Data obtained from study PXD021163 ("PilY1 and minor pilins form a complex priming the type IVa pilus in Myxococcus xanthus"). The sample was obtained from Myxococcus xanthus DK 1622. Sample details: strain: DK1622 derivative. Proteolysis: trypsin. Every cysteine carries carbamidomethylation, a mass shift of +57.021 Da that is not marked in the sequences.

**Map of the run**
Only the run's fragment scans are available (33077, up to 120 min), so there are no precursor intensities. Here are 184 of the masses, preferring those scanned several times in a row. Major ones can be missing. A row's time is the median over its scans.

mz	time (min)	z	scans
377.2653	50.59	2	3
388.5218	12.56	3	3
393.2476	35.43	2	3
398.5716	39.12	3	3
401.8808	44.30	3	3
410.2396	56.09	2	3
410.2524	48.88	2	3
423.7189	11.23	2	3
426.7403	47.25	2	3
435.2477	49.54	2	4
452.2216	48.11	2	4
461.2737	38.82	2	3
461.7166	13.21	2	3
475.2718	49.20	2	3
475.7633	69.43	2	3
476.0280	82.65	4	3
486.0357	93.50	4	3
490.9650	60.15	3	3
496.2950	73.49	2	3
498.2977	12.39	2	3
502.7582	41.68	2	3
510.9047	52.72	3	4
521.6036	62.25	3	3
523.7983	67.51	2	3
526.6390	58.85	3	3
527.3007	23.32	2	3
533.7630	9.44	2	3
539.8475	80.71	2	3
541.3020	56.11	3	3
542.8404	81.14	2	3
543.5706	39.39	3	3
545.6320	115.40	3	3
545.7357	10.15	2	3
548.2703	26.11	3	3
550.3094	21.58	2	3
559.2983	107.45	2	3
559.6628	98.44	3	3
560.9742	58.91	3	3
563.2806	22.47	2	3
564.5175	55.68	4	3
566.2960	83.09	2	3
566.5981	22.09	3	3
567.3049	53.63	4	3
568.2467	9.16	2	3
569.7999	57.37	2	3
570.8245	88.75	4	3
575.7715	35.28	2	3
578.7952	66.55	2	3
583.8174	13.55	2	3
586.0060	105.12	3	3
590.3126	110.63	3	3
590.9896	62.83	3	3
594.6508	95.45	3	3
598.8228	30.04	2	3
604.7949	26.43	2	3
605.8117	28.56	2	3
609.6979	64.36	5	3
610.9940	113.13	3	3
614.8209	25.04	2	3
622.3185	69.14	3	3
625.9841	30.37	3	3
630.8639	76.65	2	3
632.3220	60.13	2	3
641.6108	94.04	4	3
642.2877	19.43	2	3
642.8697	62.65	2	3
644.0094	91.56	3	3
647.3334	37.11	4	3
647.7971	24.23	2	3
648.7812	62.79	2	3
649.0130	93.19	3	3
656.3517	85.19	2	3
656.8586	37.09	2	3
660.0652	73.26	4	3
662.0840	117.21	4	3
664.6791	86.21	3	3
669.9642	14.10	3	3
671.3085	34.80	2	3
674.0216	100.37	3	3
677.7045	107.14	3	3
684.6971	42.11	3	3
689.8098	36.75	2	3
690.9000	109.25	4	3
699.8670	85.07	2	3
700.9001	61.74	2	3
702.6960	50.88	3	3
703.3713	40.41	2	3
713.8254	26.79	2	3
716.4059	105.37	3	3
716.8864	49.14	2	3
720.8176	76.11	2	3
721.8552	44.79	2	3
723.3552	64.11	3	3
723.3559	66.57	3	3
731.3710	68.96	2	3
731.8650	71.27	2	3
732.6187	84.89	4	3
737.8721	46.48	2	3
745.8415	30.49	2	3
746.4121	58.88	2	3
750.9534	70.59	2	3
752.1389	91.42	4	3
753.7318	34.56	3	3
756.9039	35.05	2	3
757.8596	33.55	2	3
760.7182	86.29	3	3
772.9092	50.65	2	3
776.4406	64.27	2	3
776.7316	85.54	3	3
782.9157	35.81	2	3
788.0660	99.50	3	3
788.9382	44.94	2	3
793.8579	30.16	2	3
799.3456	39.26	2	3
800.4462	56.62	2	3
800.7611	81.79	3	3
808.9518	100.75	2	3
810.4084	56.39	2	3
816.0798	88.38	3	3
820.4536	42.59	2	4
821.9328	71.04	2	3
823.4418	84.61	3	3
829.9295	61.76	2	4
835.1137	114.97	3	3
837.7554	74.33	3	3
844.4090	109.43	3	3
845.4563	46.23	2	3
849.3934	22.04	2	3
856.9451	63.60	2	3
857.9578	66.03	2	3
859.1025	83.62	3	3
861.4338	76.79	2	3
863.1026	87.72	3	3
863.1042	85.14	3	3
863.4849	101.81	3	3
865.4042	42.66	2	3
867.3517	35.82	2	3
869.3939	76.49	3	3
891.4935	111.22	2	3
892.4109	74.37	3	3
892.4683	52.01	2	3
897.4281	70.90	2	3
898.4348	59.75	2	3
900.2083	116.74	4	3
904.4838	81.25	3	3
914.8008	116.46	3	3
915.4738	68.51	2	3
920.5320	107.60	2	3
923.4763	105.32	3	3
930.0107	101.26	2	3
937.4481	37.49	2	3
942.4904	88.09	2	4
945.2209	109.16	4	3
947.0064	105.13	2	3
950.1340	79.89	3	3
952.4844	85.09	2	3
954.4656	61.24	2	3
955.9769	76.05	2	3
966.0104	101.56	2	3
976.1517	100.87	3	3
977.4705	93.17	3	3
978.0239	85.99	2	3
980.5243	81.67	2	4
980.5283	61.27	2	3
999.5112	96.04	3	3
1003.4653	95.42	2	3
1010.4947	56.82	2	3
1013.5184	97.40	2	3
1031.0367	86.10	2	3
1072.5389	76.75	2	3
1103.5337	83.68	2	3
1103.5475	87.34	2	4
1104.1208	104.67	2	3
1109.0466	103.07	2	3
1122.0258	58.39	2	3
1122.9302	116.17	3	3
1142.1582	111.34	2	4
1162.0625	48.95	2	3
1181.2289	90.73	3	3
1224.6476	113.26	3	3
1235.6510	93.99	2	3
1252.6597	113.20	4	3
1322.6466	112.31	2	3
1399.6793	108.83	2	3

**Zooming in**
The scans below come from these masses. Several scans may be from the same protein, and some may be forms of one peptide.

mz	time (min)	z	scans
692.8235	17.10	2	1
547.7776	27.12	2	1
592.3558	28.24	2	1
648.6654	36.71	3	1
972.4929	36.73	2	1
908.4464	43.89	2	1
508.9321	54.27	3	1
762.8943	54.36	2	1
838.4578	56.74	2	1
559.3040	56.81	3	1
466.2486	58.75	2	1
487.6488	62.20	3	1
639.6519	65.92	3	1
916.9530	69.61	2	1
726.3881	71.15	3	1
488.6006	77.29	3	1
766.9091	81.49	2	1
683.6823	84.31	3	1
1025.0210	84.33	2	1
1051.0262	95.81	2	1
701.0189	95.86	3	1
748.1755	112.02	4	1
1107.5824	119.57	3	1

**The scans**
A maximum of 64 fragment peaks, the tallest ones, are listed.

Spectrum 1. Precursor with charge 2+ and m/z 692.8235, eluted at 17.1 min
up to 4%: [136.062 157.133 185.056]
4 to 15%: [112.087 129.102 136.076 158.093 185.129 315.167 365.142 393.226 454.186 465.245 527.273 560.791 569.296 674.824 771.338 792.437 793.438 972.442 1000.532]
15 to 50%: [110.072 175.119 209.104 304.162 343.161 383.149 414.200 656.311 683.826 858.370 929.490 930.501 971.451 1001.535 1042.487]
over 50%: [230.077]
Assignments:
b2 230.077
y9 1042.487
y1 175.119
b3 343.161
imm. H 110.072
y8 971.451
b4 414.200
y5 656.311
parent-H2O++ 683.826
y6 771.338
imm. R-NH3 112.087
a3 315.167
y1-NH3 158.093
int. IA 185.129
int. IA-CO 157.133
Ranking:
* DNIALSDEHNTR, probability 0.99
Probable second peptide in the scan: MNHAHSQALFAR [z=2] - b3 383.149, y3 393.226, b4 454.186, y7 792.437, y8 929.490, y9 1000.532

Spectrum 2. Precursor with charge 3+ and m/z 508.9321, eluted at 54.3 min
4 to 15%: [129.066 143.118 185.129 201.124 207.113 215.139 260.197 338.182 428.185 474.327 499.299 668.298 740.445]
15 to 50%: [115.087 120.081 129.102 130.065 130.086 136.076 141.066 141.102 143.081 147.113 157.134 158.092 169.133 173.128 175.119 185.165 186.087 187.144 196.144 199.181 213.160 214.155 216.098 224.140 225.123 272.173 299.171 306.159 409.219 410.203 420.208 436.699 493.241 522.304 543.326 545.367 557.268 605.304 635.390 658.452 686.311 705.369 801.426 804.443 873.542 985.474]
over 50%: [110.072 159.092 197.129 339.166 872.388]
Assignments:
imm. W 159.092
imm. H 110.072
b3-NH3 339.166
y7 872.388
y1 147.113
y1-H2O 129.102
y5 557.268
y1-NH3 130.086
b4-H2O 409.219
a2 214.155
y6 686.311
int. NA-CO 158.092
int. NA 186.087
int. LNA 299.171
b5-H2O 522.304
y4 420.208
y8++ 493.241
b4-NH3 410.203
y8 985.474
y7++ 436.699
b2-NH3 225.123
b6-H2O 635.390
int. AL-CO 157.134
b2-H2O 224.140
int. AL 185.129
y7-NH3++ 428.185
y6-H2O 668.298
b3-H2O 338.182
Ranking:
* QLNALLWEHSADK, probability 0.99
Probable second peptide in the scan: AASQIATLLK [z=2] - b2 143.081, y2 260.197, y4 474.327, y5 545.367, y6 658.452, y8 873.542

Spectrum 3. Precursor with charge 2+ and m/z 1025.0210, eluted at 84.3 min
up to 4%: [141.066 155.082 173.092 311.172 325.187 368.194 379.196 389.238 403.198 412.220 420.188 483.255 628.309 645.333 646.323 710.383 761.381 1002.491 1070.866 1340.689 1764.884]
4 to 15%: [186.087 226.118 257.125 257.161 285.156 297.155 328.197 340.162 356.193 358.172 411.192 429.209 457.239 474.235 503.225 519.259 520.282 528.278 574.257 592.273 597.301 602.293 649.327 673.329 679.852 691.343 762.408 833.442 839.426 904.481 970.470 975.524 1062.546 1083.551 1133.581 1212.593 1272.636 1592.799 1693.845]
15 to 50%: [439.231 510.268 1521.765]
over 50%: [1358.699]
Assignments:
y13 1358.699
y14 1521.765
b7-H2O 510.268
b6-H2O 439.231
b8-H2O 673.329
b5 356.193
y15 1592.799
y10 1062.546
b3 186.087
int. PQ 226.118
y13++ 679.852
b7 528.278
y11 1133.581
b4 285.156
y7 833.442
y16 1693.845
b8 691.343
a4 257.161
y8 904.481
int. PQA 297.155
a5 328.197
y6 762.408
y5 649.327
y9 975.524
y4 520.282
int. QASA 358.172
b6 457.239
b11-NH3 970.470
y17 1764.884
int. AT 173.092
int. AT-H2O 155.082
y3 389.238
y13-H2O 1340.689
y14++ 761.381
Ranking:
* GGAVATAYPQASAAALEMLEK, probability 0.99

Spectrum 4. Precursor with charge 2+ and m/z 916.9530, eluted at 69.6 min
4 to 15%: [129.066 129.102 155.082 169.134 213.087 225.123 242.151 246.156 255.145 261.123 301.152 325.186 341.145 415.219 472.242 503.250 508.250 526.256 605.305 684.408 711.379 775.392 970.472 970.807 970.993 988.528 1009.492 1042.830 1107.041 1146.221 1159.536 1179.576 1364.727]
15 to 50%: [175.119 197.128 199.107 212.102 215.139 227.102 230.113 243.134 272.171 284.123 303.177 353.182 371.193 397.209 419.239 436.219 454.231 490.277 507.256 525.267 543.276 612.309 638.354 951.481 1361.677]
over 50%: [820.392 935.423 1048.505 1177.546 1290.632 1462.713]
Assignments:
y11 1290.632
y10 1177.546
y9 1048.505
y8 935.423
y13 1462.713
y7 820.392
y2 272.171
b5-H2O 525.267
y12 1361.677
y4 490.277
a2 215.139
b3-H2O 353.182
y1 175.119
b3 371.193
int. QT-H2O 212.102
b4-H2O 454.231
y3 419.239
int. QT 230.113
b5 543.276
b2 243.134
b6-H2O 638.354
b2-H2O 225.123
int. LQ 242.151
y10-H2O 1159.536
int. TAIE 415.219
b4 472.242
y2-NH3 255.145
b5-NH3 526.256
y5 605.305
int. QTA 301.152
Ranking:
* ELQTAIELDSQDAFPR, probability 0.99

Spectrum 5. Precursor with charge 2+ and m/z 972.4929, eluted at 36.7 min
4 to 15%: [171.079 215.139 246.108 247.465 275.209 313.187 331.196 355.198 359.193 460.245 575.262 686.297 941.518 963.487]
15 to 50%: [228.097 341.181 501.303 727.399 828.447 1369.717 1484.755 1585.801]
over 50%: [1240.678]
Assignments:
y11 1240.678
y6 727.399
y4 501.303
y14 1585.801
b3-H2O 228.097
y13 1484.755
y7 828.447
b4-H2O 341.181
y12 1369.717
b3 246.108
b5 460.245
parent-H2O++ 963.487
y2 275.209
b4 359.193
b7-H2O 686.297
int. TL 215.139
y8 941.518
b6 575.262
a4 331.196
int. PEK 355.198
Ranking:
* GSTLTDEPTTLTPEPEKK, probability 0.99

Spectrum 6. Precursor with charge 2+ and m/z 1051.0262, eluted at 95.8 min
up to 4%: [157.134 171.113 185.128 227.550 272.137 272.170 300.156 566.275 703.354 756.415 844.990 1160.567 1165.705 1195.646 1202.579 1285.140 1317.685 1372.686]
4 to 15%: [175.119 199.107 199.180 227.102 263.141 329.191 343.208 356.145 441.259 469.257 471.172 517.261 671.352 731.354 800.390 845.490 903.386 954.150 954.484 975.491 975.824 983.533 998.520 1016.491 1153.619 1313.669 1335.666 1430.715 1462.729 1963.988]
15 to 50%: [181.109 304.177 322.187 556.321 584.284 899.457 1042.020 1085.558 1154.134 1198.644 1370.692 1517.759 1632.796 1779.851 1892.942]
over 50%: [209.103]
Assignments:
b2 209.103
y6 556.321
b3-H2O 304.177
y15 1517.759
b3 322.187
y17 1779.851
y14 1370.692
a2 181.109
y18 1892.942
b5 584.284
y11 1085.558
parent-H2O++ 1042.020
y16 1632.796
y12 1198.644
y9 899.457
b13 1430.715
y1 175.119
b4 469.257
y8 800.390
b6 731.354
y7 671.352
y19 1963.988
y10 998.520
a4 441.259
y3 329.191
y13 1313.669
b9 1016.491
y2 272.170
int. GL 171.113
b5-H2O 566.275
b11 1202.579
a6 703.354
int. AL 185.128
int. AL-CO 157.134
Ranking:
* HALFDFGDLSVVEDGGLGPR, probability 0.99

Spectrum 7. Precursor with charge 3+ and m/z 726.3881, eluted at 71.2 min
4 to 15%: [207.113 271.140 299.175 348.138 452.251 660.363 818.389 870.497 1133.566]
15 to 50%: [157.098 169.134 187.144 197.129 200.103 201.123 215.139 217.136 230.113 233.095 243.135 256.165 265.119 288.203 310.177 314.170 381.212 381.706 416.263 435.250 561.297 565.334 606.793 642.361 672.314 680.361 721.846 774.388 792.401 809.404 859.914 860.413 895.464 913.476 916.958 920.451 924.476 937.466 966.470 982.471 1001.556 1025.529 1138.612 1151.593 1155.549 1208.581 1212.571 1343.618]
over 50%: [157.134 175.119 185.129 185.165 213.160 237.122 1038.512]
Assignments:
b2 185.129
a2 157.134
y9 1038.512
y7 809.404
y10 1151.593
y6 680.361
y8 937.466
y3 381.212
y2 310.177
b11 913.476
y5 565.334
b3 256.165
b11-H2O 895.464
y4 452.251
Ranking:
* AIATSVQAGGGILTQEDLAAYK, probability 0.99
Probable second peptide in the scan: MSFTAAQVMGPEHGGFDGALR [z=3] - y1 175.119, y2 288.203, y4 416.263, y8 792.401, y11 1155.549, y12 1212.571, y13 1343.618

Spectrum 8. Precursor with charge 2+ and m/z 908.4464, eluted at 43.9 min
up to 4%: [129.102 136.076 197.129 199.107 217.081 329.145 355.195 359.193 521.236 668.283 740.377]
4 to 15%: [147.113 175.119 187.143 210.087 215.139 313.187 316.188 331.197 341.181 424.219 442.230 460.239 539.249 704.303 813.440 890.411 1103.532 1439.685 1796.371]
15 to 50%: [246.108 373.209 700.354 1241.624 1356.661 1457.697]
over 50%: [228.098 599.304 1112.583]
Compared with scan 5, this peptide measures about 128.09 Da lighter. Recurring here: that scan's b3, b4 and b5. Shifted by that mass: that scan's y2 to 147.113 (y1 here), y4 to 373.209 (y3 here), y6 to 599.304 (y5 here), y7 to 700.354 (y6 here), y8 to 813.440 (y7 here).
Assignments:
y10 1112.583
y5 599.304
b3-H2O 228.098
y13 1457.697
y3 373.209
y12 1356.661
y6 700.354
b3 246.108
y11 1241.624
b4-H2O 341.181
int. TL 215.139
b5-H2O 442.230
b5 460.239
int. TL-CO 187.143
y7 813.440
b7 704.303
y1 147.113
y13-H2O 1439.685
a4 331.197
int. TLT 316.188
int. TL-H2O 197.129
int. TD 217.081
y1-H2O 129.102
b4 359.193
y3-H2O 355.195
int. PT 199.107
Ranking:
* GSTLTDEPTTLTPEPEK, probability 0.99

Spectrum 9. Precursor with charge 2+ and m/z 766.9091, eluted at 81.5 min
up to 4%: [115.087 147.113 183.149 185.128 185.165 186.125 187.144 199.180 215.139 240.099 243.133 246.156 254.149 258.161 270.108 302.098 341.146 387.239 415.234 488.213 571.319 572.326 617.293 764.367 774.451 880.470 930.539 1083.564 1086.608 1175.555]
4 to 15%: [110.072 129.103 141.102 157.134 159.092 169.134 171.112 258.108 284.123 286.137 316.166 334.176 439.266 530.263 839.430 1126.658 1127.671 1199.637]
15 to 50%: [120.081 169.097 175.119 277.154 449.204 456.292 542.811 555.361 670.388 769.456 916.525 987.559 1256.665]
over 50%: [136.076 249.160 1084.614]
Assignments:
a2 249.160
y10 1084.614
imm. Y 136.076
y5 555.361
b2 277.154
y8 916.525
y4 456.292
y12 1256.665
y6 670.388
y7 769.456
int. PA 169.097
imm. F 120.081
b4 449.204
y1 175.119
y10++ 542.811
y9 987.559
b3-H2O 316.166
b3 334.176
int. LGD 286.137
int. PA-CO 141.102
int. PAFVD 530.263
y4-NH3 439.266
int. LG 171.112
int. LA-CO 157.134
int. DPA 284.123
y11 1199.637
b6 617.293
int. GDP 270.108
int. PAFV 415.234
int. GDPA 341.146
int. LA 185.128
b7 764.367
y2 246.156
Ranking:
* YLGDPAFVDVPLAR, probability 0.99

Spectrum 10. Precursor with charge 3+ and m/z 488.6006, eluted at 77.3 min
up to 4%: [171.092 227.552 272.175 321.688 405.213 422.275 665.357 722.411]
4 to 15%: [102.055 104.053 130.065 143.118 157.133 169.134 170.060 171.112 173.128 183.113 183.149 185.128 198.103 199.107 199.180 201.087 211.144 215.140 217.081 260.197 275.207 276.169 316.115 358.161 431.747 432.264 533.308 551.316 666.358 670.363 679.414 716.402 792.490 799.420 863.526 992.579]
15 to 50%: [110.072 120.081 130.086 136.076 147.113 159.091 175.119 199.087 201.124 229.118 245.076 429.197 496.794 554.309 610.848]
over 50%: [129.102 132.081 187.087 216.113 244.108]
Assignments:
a2 216.113
y1-H2O 129.102
b2 244.108
y1 147.113
y10++ 610.848
imm. F 120.081
int. LD 229.118
y9++ 554.309
y1-NH3 130.086
int. LD-CO 201.124
int. LDEA 429.197
y8++ 496.794
int. DE 245.076
imm. W 159.091
y5 679.414
y4-H2O 533.308
y4 551.316
int. AI-CO 157.133
int. DEA 316.115
y6 792.490
int. LDE 358.161
imm. E 102.055
y7 863.526
int. FK 276.169
int. AI 185.128
int. DE-CO 217.081
int. EA 201.087
y7++ 432.264
y2 275.207
y8 992.579
int. KEF 405.213
y3 422.275
Ranking:
* GWLDEAIKEFKK, probability 0.99

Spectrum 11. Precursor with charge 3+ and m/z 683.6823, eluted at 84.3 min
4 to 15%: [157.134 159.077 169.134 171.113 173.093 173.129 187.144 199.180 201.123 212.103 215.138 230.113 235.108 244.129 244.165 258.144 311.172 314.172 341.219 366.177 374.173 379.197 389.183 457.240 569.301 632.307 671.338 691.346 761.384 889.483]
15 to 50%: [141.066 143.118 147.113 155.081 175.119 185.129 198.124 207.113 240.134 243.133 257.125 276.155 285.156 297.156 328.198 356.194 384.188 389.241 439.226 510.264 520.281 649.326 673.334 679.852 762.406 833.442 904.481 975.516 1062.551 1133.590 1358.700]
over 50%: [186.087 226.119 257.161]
Same neutral mass as scan 3, in a different charge state and at about the same time. Shared peaks include scan 3's y7, y8, y9, y10, y11, y13, y13++ and y14++.
Assignments:
int. PQ 226.119
b3 186.087
a4 257.161
y7 833.442
y6 762.406
y8 904.481
y11 1133.590
int. PQA 297.156
y13++ 679.852
b4 285.156
y10 1062.551
y4 520.281
y5 649.326
int. AS-H2O 141.066
y9 975.516
y13 1358.700
y1 147.113
b5 356.194
y2 276.155
int. AY-CO 207.113
a5 328.198
b8-H2O 673.334
int. AV-CO 143.118
int. AL 185.129
int. AT-H2O 155.081
int. LE 243.133
y3 389.241
int. PQ-CO 198.124
b6-H2O 439.226
int. PQAS 384.188
b7-H2O 510.264
int. AV 171.113
int. ATA 244.129
int. LE-CO 215.138
b8 691.346
int. AS 159.077
int. AY 235.108
int. ASA-H2O 212.103
y2-H2O 258.144
int. AL-CO 157.134
y14++ 761.384
int. ASA 230.113
int. ALE 314.172
y13-NH3++ 671.338
int. AT 173.093
int. LEM 374.173
int. YPQ 389.183
b6 457.240
Ranking:
* GGAVATAYPQASAAALEMLEK, probability 0.99

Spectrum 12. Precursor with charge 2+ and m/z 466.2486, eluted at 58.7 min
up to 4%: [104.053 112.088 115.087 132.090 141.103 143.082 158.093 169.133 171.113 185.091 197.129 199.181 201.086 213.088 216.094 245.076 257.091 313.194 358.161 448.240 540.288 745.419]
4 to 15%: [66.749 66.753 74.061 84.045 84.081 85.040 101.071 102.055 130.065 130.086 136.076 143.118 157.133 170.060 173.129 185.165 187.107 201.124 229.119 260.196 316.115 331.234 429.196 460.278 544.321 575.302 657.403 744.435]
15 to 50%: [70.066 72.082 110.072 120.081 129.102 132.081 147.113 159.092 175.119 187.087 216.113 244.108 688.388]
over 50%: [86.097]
Against scan 10, this peptide measures about 532.30 Da lighter. Shared peaks include scan 10's b2 and y1. Moved by the same mass: scan 10's y6 to 260.196 (y2 here), y7 to 331.234 (y3 here), y8 to 460.278 (y4 here).
Assignments:
imm. L/I 86.097
a2 216.113
b2 244.108
y6 688.388
y1-H2O 129.102
imm. W 159.092
y1 147.113
imm. K-NH3 84.081
int. LDEA 429.196
y5 575.302
int. DEA 316.115
imm. E 102.055
imm. E-H2O 84.045
y1-NH3 130.086
y2 260.196
y3 331.234
y4 460.278
int. LDE 358.161
Ranking:
* GWLDEAIK, probability 0.99

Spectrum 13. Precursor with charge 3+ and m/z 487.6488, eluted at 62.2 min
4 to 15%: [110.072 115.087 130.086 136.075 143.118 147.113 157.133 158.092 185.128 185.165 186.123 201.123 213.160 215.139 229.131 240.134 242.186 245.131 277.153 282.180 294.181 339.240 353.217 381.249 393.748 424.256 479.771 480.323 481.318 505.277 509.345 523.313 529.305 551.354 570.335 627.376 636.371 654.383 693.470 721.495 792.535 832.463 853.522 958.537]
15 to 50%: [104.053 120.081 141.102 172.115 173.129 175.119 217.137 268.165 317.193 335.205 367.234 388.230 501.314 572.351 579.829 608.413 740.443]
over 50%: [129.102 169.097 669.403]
Assignments:
y7 669.403
y5 501.314
y4 388.230
y7++ 335.205
y6 572.351
int. PAV 268.165
y1 175.119
int. PAVV 367.234
b6 608.413
y3 317.193
y8 740.443
int. PAVVLA 551.354
b7 721.495
b8 792.535
b3 339.240
int. LAP 282.180
int. PAIAA 424.256
y9 853.522
int. LAPA 353.217
b2 242.186
b5 509.345
y1-NH3 158.092
int. APA 240.134
int. VLAP 381.249
y2-NH3 229.131
Ranking:
* LKPAVVLAPAIAAAR, probability 0.99

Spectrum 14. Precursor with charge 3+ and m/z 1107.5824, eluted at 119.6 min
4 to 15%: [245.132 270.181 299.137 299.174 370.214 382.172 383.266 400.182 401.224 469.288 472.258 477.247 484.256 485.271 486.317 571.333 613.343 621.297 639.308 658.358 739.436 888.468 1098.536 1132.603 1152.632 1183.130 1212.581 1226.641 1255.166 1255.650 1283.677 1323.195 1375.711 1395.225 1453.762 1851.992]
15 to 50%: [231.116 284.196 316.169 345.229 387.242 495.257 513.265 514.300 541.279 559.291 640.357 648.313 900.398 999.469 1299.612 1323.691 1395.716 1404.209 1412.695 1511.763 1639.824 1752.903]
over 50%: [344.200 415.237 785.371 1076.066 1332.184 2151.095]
Assignments:
y26++ 1332.184
b4 415.237
y20++ 1076.066
b3 344.200
y7 785.371
b2 231.116
y28++ 1404.209
y12 1299.612
int. MLA 316.169
y13 1412.695
int. PGGSTI 513.265
y3 345.229
y16 1752.903
y15 1639.824
y8 900.398
y6 648.313
a4 387.242
y28-NH3++ 1395.716
y9 999.469
y26-NH3++ 1323.691
b7-H2O 640.357
int. LAV 284.196
y14 1511.763
b5 514.300
y27++ 1375.711
b7 658.358
y11 1212.581
int. GSPG 299.137
y21++ 1132.603
y22++ 1183.130
int. ML 245.132
int. PGGST 400.182
y29++ 1453.762
y28-H2O++ 1395.225
b6 571.333
y25++ 1283.677
y10 1098.536
y23++ 1226.641
y24++ 1255.166
y26-H2O++ 1323.195
y17 1851.992
Ranking:
* VMLAVGSPGGSTIPTTVIQVISNVVDHGMDVAR, probability 0.99

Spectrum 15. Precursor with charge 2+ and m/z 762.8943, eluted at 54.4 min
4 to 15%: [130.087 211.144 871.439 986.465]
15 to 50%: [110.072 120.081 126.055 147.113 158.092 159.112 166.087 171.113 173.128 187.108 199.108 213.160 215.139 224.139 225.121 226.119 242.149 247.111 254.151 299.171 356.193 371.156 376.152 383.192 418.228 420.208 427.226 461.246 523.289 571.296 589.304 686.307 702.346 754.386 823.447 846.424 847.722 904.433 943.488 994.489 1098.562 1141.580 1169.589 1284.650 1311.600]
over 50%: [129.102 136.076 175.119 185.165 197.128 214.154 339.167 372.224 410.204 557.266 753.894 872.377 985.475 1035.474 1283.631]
The same neutral mass as scan 2, in a different charge state and at about the same time. Shared peaks include scan 2's y1, y4, y5, y6, y7 and y8.
Assignments:
b3-NH3 339.167
y8 985.475
y7 872.377
a2 214.154
b4-NH3 410.204
y1-H2O 129.102
y11 1283.631
y5 557.266
parent-H2O++ 753.894
y9 1098.562
b4 427.226
imm. H 110.072
parent-NH3++ 754.386
y1 147.113
b2 242.149
y6 686.307
b2-H2O 224.139
y10 1169.589
y4 420.208
b5-NH3 523.289
int. LNA 299.171
b3 356.193
b2-NH3 225.121
y1-NH3 130.087
Ranking:
* QLNALLWEHSADK, probability 0.99

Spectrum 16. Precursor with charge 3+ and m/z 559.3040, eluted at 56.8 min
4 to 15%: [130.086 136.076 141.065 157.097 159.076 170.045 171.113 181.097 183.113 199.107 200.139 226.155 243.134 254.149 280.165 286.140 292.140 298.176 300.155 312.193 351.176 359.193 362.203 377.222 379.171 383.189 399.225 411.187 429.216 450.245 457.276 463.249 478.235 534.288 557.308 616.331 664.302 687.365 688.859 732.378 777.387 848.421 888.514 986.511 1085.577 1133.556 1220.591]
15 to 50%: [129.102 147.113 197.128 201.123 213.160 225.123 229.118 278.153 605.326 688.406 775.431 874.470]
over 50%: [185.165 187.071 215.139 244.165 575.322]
Assignments:
y2 244.165
a2 185.165
b2 213.160
y1-H2O 129.102
y1 147.113
y2-H2O 226.155
y10 986.511
y6 616.331
int. VADL 399.225
y1-NH3 130.086
y6-NH3++ 300.155
y11-H2O++ 534.288
y15++ 732.378
int. SPGH 379.171
int. PGH 292.140
y7 687.365
y3 359.193
y11 1085.577
y14++ 688.859
int. VAD 286.140
Ranking:
* LVSPGHVADLAGSIDPK, probability 0.99
Probable second peptide in the scan: ELGELPTVMK [z=2] - b2 243.134, y2 278.153, y3 377.222, y5 575.322, y6 688.406, y8 874.470

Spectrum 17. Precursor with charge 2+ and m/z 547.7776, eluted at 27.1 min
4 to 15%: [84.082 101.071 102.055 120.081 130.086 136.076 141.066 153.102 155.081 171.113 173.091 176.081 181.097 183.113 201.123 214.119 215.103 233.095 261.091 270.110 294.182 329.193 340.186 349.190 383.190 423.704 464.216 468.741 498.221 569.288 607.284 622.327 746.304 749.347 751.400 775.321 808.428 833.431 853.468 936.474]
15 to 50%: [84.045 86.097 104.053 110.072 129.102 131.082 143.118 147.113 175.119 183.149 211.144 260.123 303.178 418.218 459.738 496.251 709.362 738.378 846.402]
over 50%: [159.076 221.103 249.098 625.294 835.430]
Assignments:
y7 835.430
b2 159.076
y5 625.294
y7++ 418.218
y6 738.378
a2 131.082
int. PL-CO 183.149
imm. L/I 86.097
y4 496.251
y1 175.119
b3 260.123
int. PL 211.144
imm. E-H2O 84.045
y8-H2O++ 459.738
b2-H2O 141.066
imm. E 102.055
int. AT-H2O 155.081
y8 936.474
imm. Y 136.076
int. PLE 340.186
y8++ 468.741
y5-H2O 607.284
int. AT 173.091
Ranking:
* SATPLEGTYR, probability 0.99

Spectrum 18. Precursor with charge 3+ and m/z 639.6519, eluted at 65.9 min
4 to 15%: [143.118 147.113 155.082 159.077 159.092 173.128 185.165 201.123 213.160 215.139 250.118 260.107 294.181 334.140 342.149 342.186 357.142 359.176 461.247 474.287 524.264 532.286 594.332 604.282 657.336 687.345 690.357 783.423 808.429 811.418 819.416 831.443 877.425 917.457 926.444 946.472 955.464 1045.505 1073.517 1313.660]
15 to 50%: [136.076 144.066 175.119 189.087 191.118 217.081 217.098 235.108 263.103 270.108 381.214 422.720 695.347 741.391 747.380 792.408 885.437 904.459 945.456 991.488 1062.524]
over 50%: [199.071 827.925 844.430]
Assignments:
y7 844.430
y14++ 827.925
int. SE-H2O 199.071
b2 263.103
a2 235.108
int. SE-CO 189.087
y1 175.119
y15++ 885.437
y7++ 422.720
y6 747.380
int. SE 217.081
b8 945.456
y13++ 792.408
b9 1073.517
int. ANR 342.186
b5 604.282
a8 917.457
y11++ 657.336
y3 474.287
y11 1313.660
y14-NH3++ 819.416
b3 334.140
int. PG 155.082
imm. W 159.092
y5 690.357
y8-NH3 955.464
Ranking:
* FDANRPPFQPGSELWR, probability 0.99

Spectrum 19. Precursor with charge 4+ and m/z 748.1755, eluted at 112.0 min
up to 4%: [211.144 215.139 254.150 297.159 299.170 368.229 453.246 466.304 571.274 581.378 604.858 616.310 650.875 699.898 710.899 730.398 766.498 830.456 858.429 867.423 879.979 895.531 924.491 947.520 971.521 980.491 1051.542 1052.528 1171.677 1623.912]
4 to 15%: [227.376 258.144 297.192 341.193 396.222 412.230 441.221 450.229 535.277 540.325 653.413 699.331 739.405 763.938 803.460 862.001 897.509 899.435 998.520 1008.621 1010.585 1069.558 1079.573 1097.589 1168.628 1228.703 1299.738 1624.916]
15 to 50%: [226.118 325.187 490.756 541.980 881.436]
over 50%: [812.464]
Assignments:
y16++ 812.464
y16+++ 541.980
int. AVPG 325.187
int. PGA 226.118
y12 1299.738
y11 1228.703
y17++ 862.001
y18++ 897.509
int. PGAVA 396.222
y5 540.325
int. GLS 258.144
y4 412.230
y15++ 763.938
y16-H2O++ 803.460
y3 341.193
y9 1008.621
b12-H2O 1079.573
b12 1097.589
y6 653.413
y16 iso1 1624.916
y7 766.498
y16 1623.912
y8 895.531
int. VPG 254.150
y10 1171.677
y13++ 699.898
int. PGAVAG 453.246
int. GAVA 299.170
int. PGLSTD 571.274
b5 466.304
Ranking:
* VVPGLSTDGALSVAVPGAVAGYLELLKAHGK, probability 0.99

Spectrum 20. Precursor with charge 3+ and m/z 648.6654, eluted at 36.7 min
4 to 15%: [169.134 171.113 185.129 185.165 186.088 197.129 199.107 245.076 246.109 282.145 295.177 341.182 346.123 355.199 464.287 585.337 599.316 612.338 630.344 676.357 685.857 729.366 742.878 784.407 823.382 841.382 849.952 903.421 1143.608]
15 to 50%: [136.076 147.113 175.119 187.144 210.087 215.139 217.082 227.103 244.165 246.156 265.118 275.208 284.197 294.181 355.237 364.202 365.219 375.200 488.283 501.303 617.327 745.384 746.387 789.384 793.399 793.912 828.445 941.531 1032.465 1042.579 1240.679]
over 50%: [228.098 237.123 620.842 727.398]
Same neutral mass as scan 5, in a different charge state and at about the same time. The peaks in common include that scan's b3, y2, y4, y6, y7, y8 and y11.
Assignments:
y6 727.398
b3-H2O 228.098
y11++ 620.842
y7 828.445
y4 501.303
int. TL-CO 187.144
y11 1240.679
y14++ 793.399
int. TL 215.139
y6++ 364.202
int. TD 217.082
y9 1042.579
y1 147.113
int. EP 227.103
y8 941.531
y2 275.208
y6-H2O++ 355.199
b4-H2O 341.182
int. PT 199.107
y12-H2O++ 676.357
y5 630.344
b3 246.109
int. PT-CO 171.113
y13++ 742.878
int. TDE 346.123
int. TL-H2O 197.129
y5-H2O 612.338
int. DE 245.076
y15++ 849.952
Ranking:
* GSTLTDEPTTLTPEPEKK, probability 0.99
Probable second peptide in the scan: RITVDKDNTTIVDGAGGQQEIEAR [z=4] - y1 175.119, y2 246.156, y3 375.200, y4 488.283, b5 585.337, y5 617.327, y6 745.384

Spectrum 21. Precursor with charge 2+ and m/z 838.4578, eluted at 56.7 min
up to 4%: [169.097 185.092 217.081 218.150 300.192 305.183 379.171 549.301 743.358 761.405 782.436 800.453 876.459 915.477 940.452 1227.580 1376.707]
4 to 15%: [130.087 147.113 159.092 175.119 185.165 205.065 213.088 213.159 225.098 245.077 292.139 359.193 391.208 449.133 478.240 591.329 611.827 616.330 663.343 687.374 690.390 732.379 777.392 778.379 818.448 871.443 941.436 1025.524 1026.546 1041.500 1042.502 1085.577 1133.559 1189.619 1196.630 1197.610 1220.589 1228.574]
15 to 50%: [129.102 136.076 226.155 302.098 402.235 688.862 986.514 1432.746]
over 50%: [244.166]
Same neutral mass as scan 16, at another charge and at about the same time. The peaks in common include that scan's y2, y3, y6, y7, y10, y11, y14++ and y15++.
Assignments:
y2 244.166
y1-H2O 129.102
y2-H2O 226.155
b15 1432.746
y14++ 688.862
y10 986.514
y1 147.113
y15++ 732.379
b2 213.159
a2 185.165
int. DP 213.088
b7 690.390
y11 1085.577
int. PGH 292.139
b6 591.329
y12++ 611.827
int. PGHV 391.208
y1-NH3 130.087
y3 359.193
y7 687.374
y6 616.330
b3 300.192
b9 876.459
y14 1376.707
int. SPGH 379.171
y8 800.453
y9 915.477
int. SP 185.092
y8-H2O 782.436
Ranking:
* LVSPGHVADLAGSIDPK, probability 0.99

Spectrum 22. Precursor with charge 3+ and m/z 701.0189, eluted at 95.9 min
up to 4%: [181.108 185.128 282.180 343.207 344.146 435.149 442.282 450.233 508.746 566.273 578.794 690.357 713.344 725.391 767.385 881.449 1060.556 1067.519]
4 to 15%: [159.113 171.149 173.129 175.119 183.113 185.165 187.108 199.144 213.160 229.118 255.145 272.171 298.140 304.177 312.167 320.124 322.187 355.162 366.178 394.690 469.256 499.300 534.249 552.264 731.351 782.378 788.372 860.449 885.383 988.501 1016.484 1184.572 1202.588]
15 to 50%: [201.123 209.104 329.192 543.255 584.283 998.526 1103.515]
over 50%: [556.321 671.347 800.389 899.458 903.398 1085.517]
The same neutral mass as scan 6, at another charge and at about the same time. Recurring here: that scan's y1, y2, y3, y6, y7, y8, y9 and y10.
Assignments:
y9 899.458
y8 800.389
b8 903.398
y6 556.321
y7 671.347
b5 584.283
y3 329.192
int. LS 201.123
y10 998.526
b10-H2O++ 543.255
b10 1103.515
b2 209.104
b6 731.351
b9 1016.484
int. DL 229.118
int. LS-H2O 183.113
b7 788.372
b11 1202.588
b11-H2O 1184.572
int. LS-CO 173.129
b3 322.187
b4 469.256
int. SV-CO 159.113
y8-H2O 782.378
y5 499.300
y1 175.119
y3-NH3 312.167
b10++ 552.264
int. VV-CO 171.149
int. DFG 320.124
y2 272.171
int. SV 187.108
b3-H2O 304.177
y2-NH3 255.145
b6++ 366.178
b7++ 394.690
int. VV 199.144
b8-H2O 885.383
y4 442.282
int. VED 344.146
b5-H2O 566.273
a2 181.108
y9-H2O 881.449
int. DFGD 435.149
b9++ 508.746
b6-H2O 713.344
y9++ 450.233
int. AL 185.128
Ranking:
* HALFDFGDLSVVEDGGLGPR, probability 0.99

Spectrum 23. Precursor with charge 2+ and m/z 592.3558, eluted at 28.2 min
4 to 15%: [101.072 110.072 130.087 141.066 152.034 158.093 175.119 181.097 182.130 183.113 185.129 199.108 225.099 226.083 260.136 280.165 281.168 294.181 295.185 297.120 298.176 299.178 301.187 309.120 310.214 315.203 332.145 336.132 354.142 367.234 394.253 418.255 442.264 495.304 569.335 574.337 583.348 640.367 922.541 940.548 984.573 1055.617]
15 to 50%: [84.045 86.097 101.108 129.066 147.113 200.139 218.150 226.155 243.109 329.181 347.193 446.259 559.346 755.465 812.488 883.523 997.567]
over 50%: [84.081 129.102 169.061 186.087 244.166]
Assignments:
y1-H2O 129.102
imm. K-NH3 84.081
y2 244.166
y1 147.113
y9 883.523
imm. L/I 86.097
b2 200.139
y2-H2O 226.155
a1 101.108
b3 301.187
y3 315.203
y10 984.573
b2-NH3 183.113
b10 940.548
y1-NH3 130.087
y9++ 442.264
y3-NH3 298.176
parent-H2O++ 583.348
b2-H2O 182.130
y11 1055.617
b10-H2O 922.541
Ranking:
* KATPSASLLAPK, probability 0.99
Probable second peptide in the scan: GQGQGPVLVEAK [z=2] - b2 186.087, y2 218.150, b3 243.109, y3 347.193, y4 446.259, y5 559.346, y7 755.465, y8 812.488, y10 997.567

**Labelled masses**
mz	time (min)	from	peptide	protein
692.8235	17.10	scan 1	DNIALSDEHNTR	Tetratricopeptide repeat protein (Q1D2R2)
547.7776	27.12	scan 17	SATPLEGTYR	ggt
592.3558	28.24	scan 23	KATPSASLLAPK	ggt
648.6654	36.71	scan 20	GSTLTDEPTTLTPEPEKK	ggt
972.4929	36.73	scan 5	GSTLTDEPTTLTPEPEKK	ggt
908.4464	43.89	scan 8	GSTLTDEPTTLTPEPEK	ggt
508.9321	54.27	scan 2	QLNALLWEHSADK	FAD-binding domain protein (Q1D4E6)
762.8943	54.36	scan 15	QLNALLWEHSADK	FAD-binding domain protein (Q1D4E6)
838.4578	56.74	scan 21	LVSPGHVADLAGSIDPK	ggt
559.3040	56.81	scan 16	LVSPGHVADLAGSIDPK	ggt
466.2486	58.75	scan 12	GWLDEAIK	Tetratricopeptide repeat protein (Q1D2R2)
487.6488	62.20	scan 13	LKPAVVLAPAIAAAR	ggt
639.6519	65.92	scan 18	FDANRPPFQPGSELWR	FAD-binding domain protein (Q1D4E6)
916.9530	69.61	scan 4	ELQTAIELDSQDAFPR	Tetratricopeptide repeat protein (Q1D2R2)
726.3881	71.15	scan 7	AIATSVQAGGGILTQEDLAAYK	ggt
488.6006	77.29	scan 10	GWLDEAIKEFKK	Tetratricopeptide repeat protein (Q1D2R2)
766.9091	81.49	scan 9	YLGDPAFVDVPLAR	ggt
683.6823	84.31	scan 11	GGAVATAYPQASAAALEMLEK	ggt
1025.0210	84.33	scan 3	GGAVATAYPQASAAALEMLEK	ggt
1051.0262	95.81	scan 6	HALFDFGDLSVVEDGGLGPR	FAD-binding domain protein (Q1D4E6)
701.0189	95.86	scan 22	HALFDFGDLSVVEDGGLGPR	FAD-binding domain protein (Q1D4E6)
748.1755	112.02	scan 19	VVPGLSTDGALSVAVPGAVAGYLELLKAHGK	ggt
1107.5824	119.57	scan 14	VMLAVGSPGGSTIPTTVIQVISNVVDHGMDVAR	ggt

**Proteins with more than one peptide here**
- Scans 1, 4, 10 and 12: 4 peptides of Tetratricopeptide repeat protein (MXAN_4904, Q1D2R2). These scans cover residues 6-17, 25-36 and 134-149 of its 271 residues.
- Scans 2, 6, 15, 18 and 22: 3 peptides of FAD-binding domain protein (MXAN_4302, Q1D4E6). These scans cover residues 688-703, 720-732 and 812-831 of its 847 residues.
- Scans 3, 5, 7, 8, 9, 11, 13, 14, 16, 17, 19, 20, 21 and 23: 11 peptides of Glutathione hydrolase proenzyme (ggt, Q1DCI3). These scans cover residues 46-66, 131-176, 252-273, 276-285, 342-384, 389-406 and 495-527 of its 602 residues.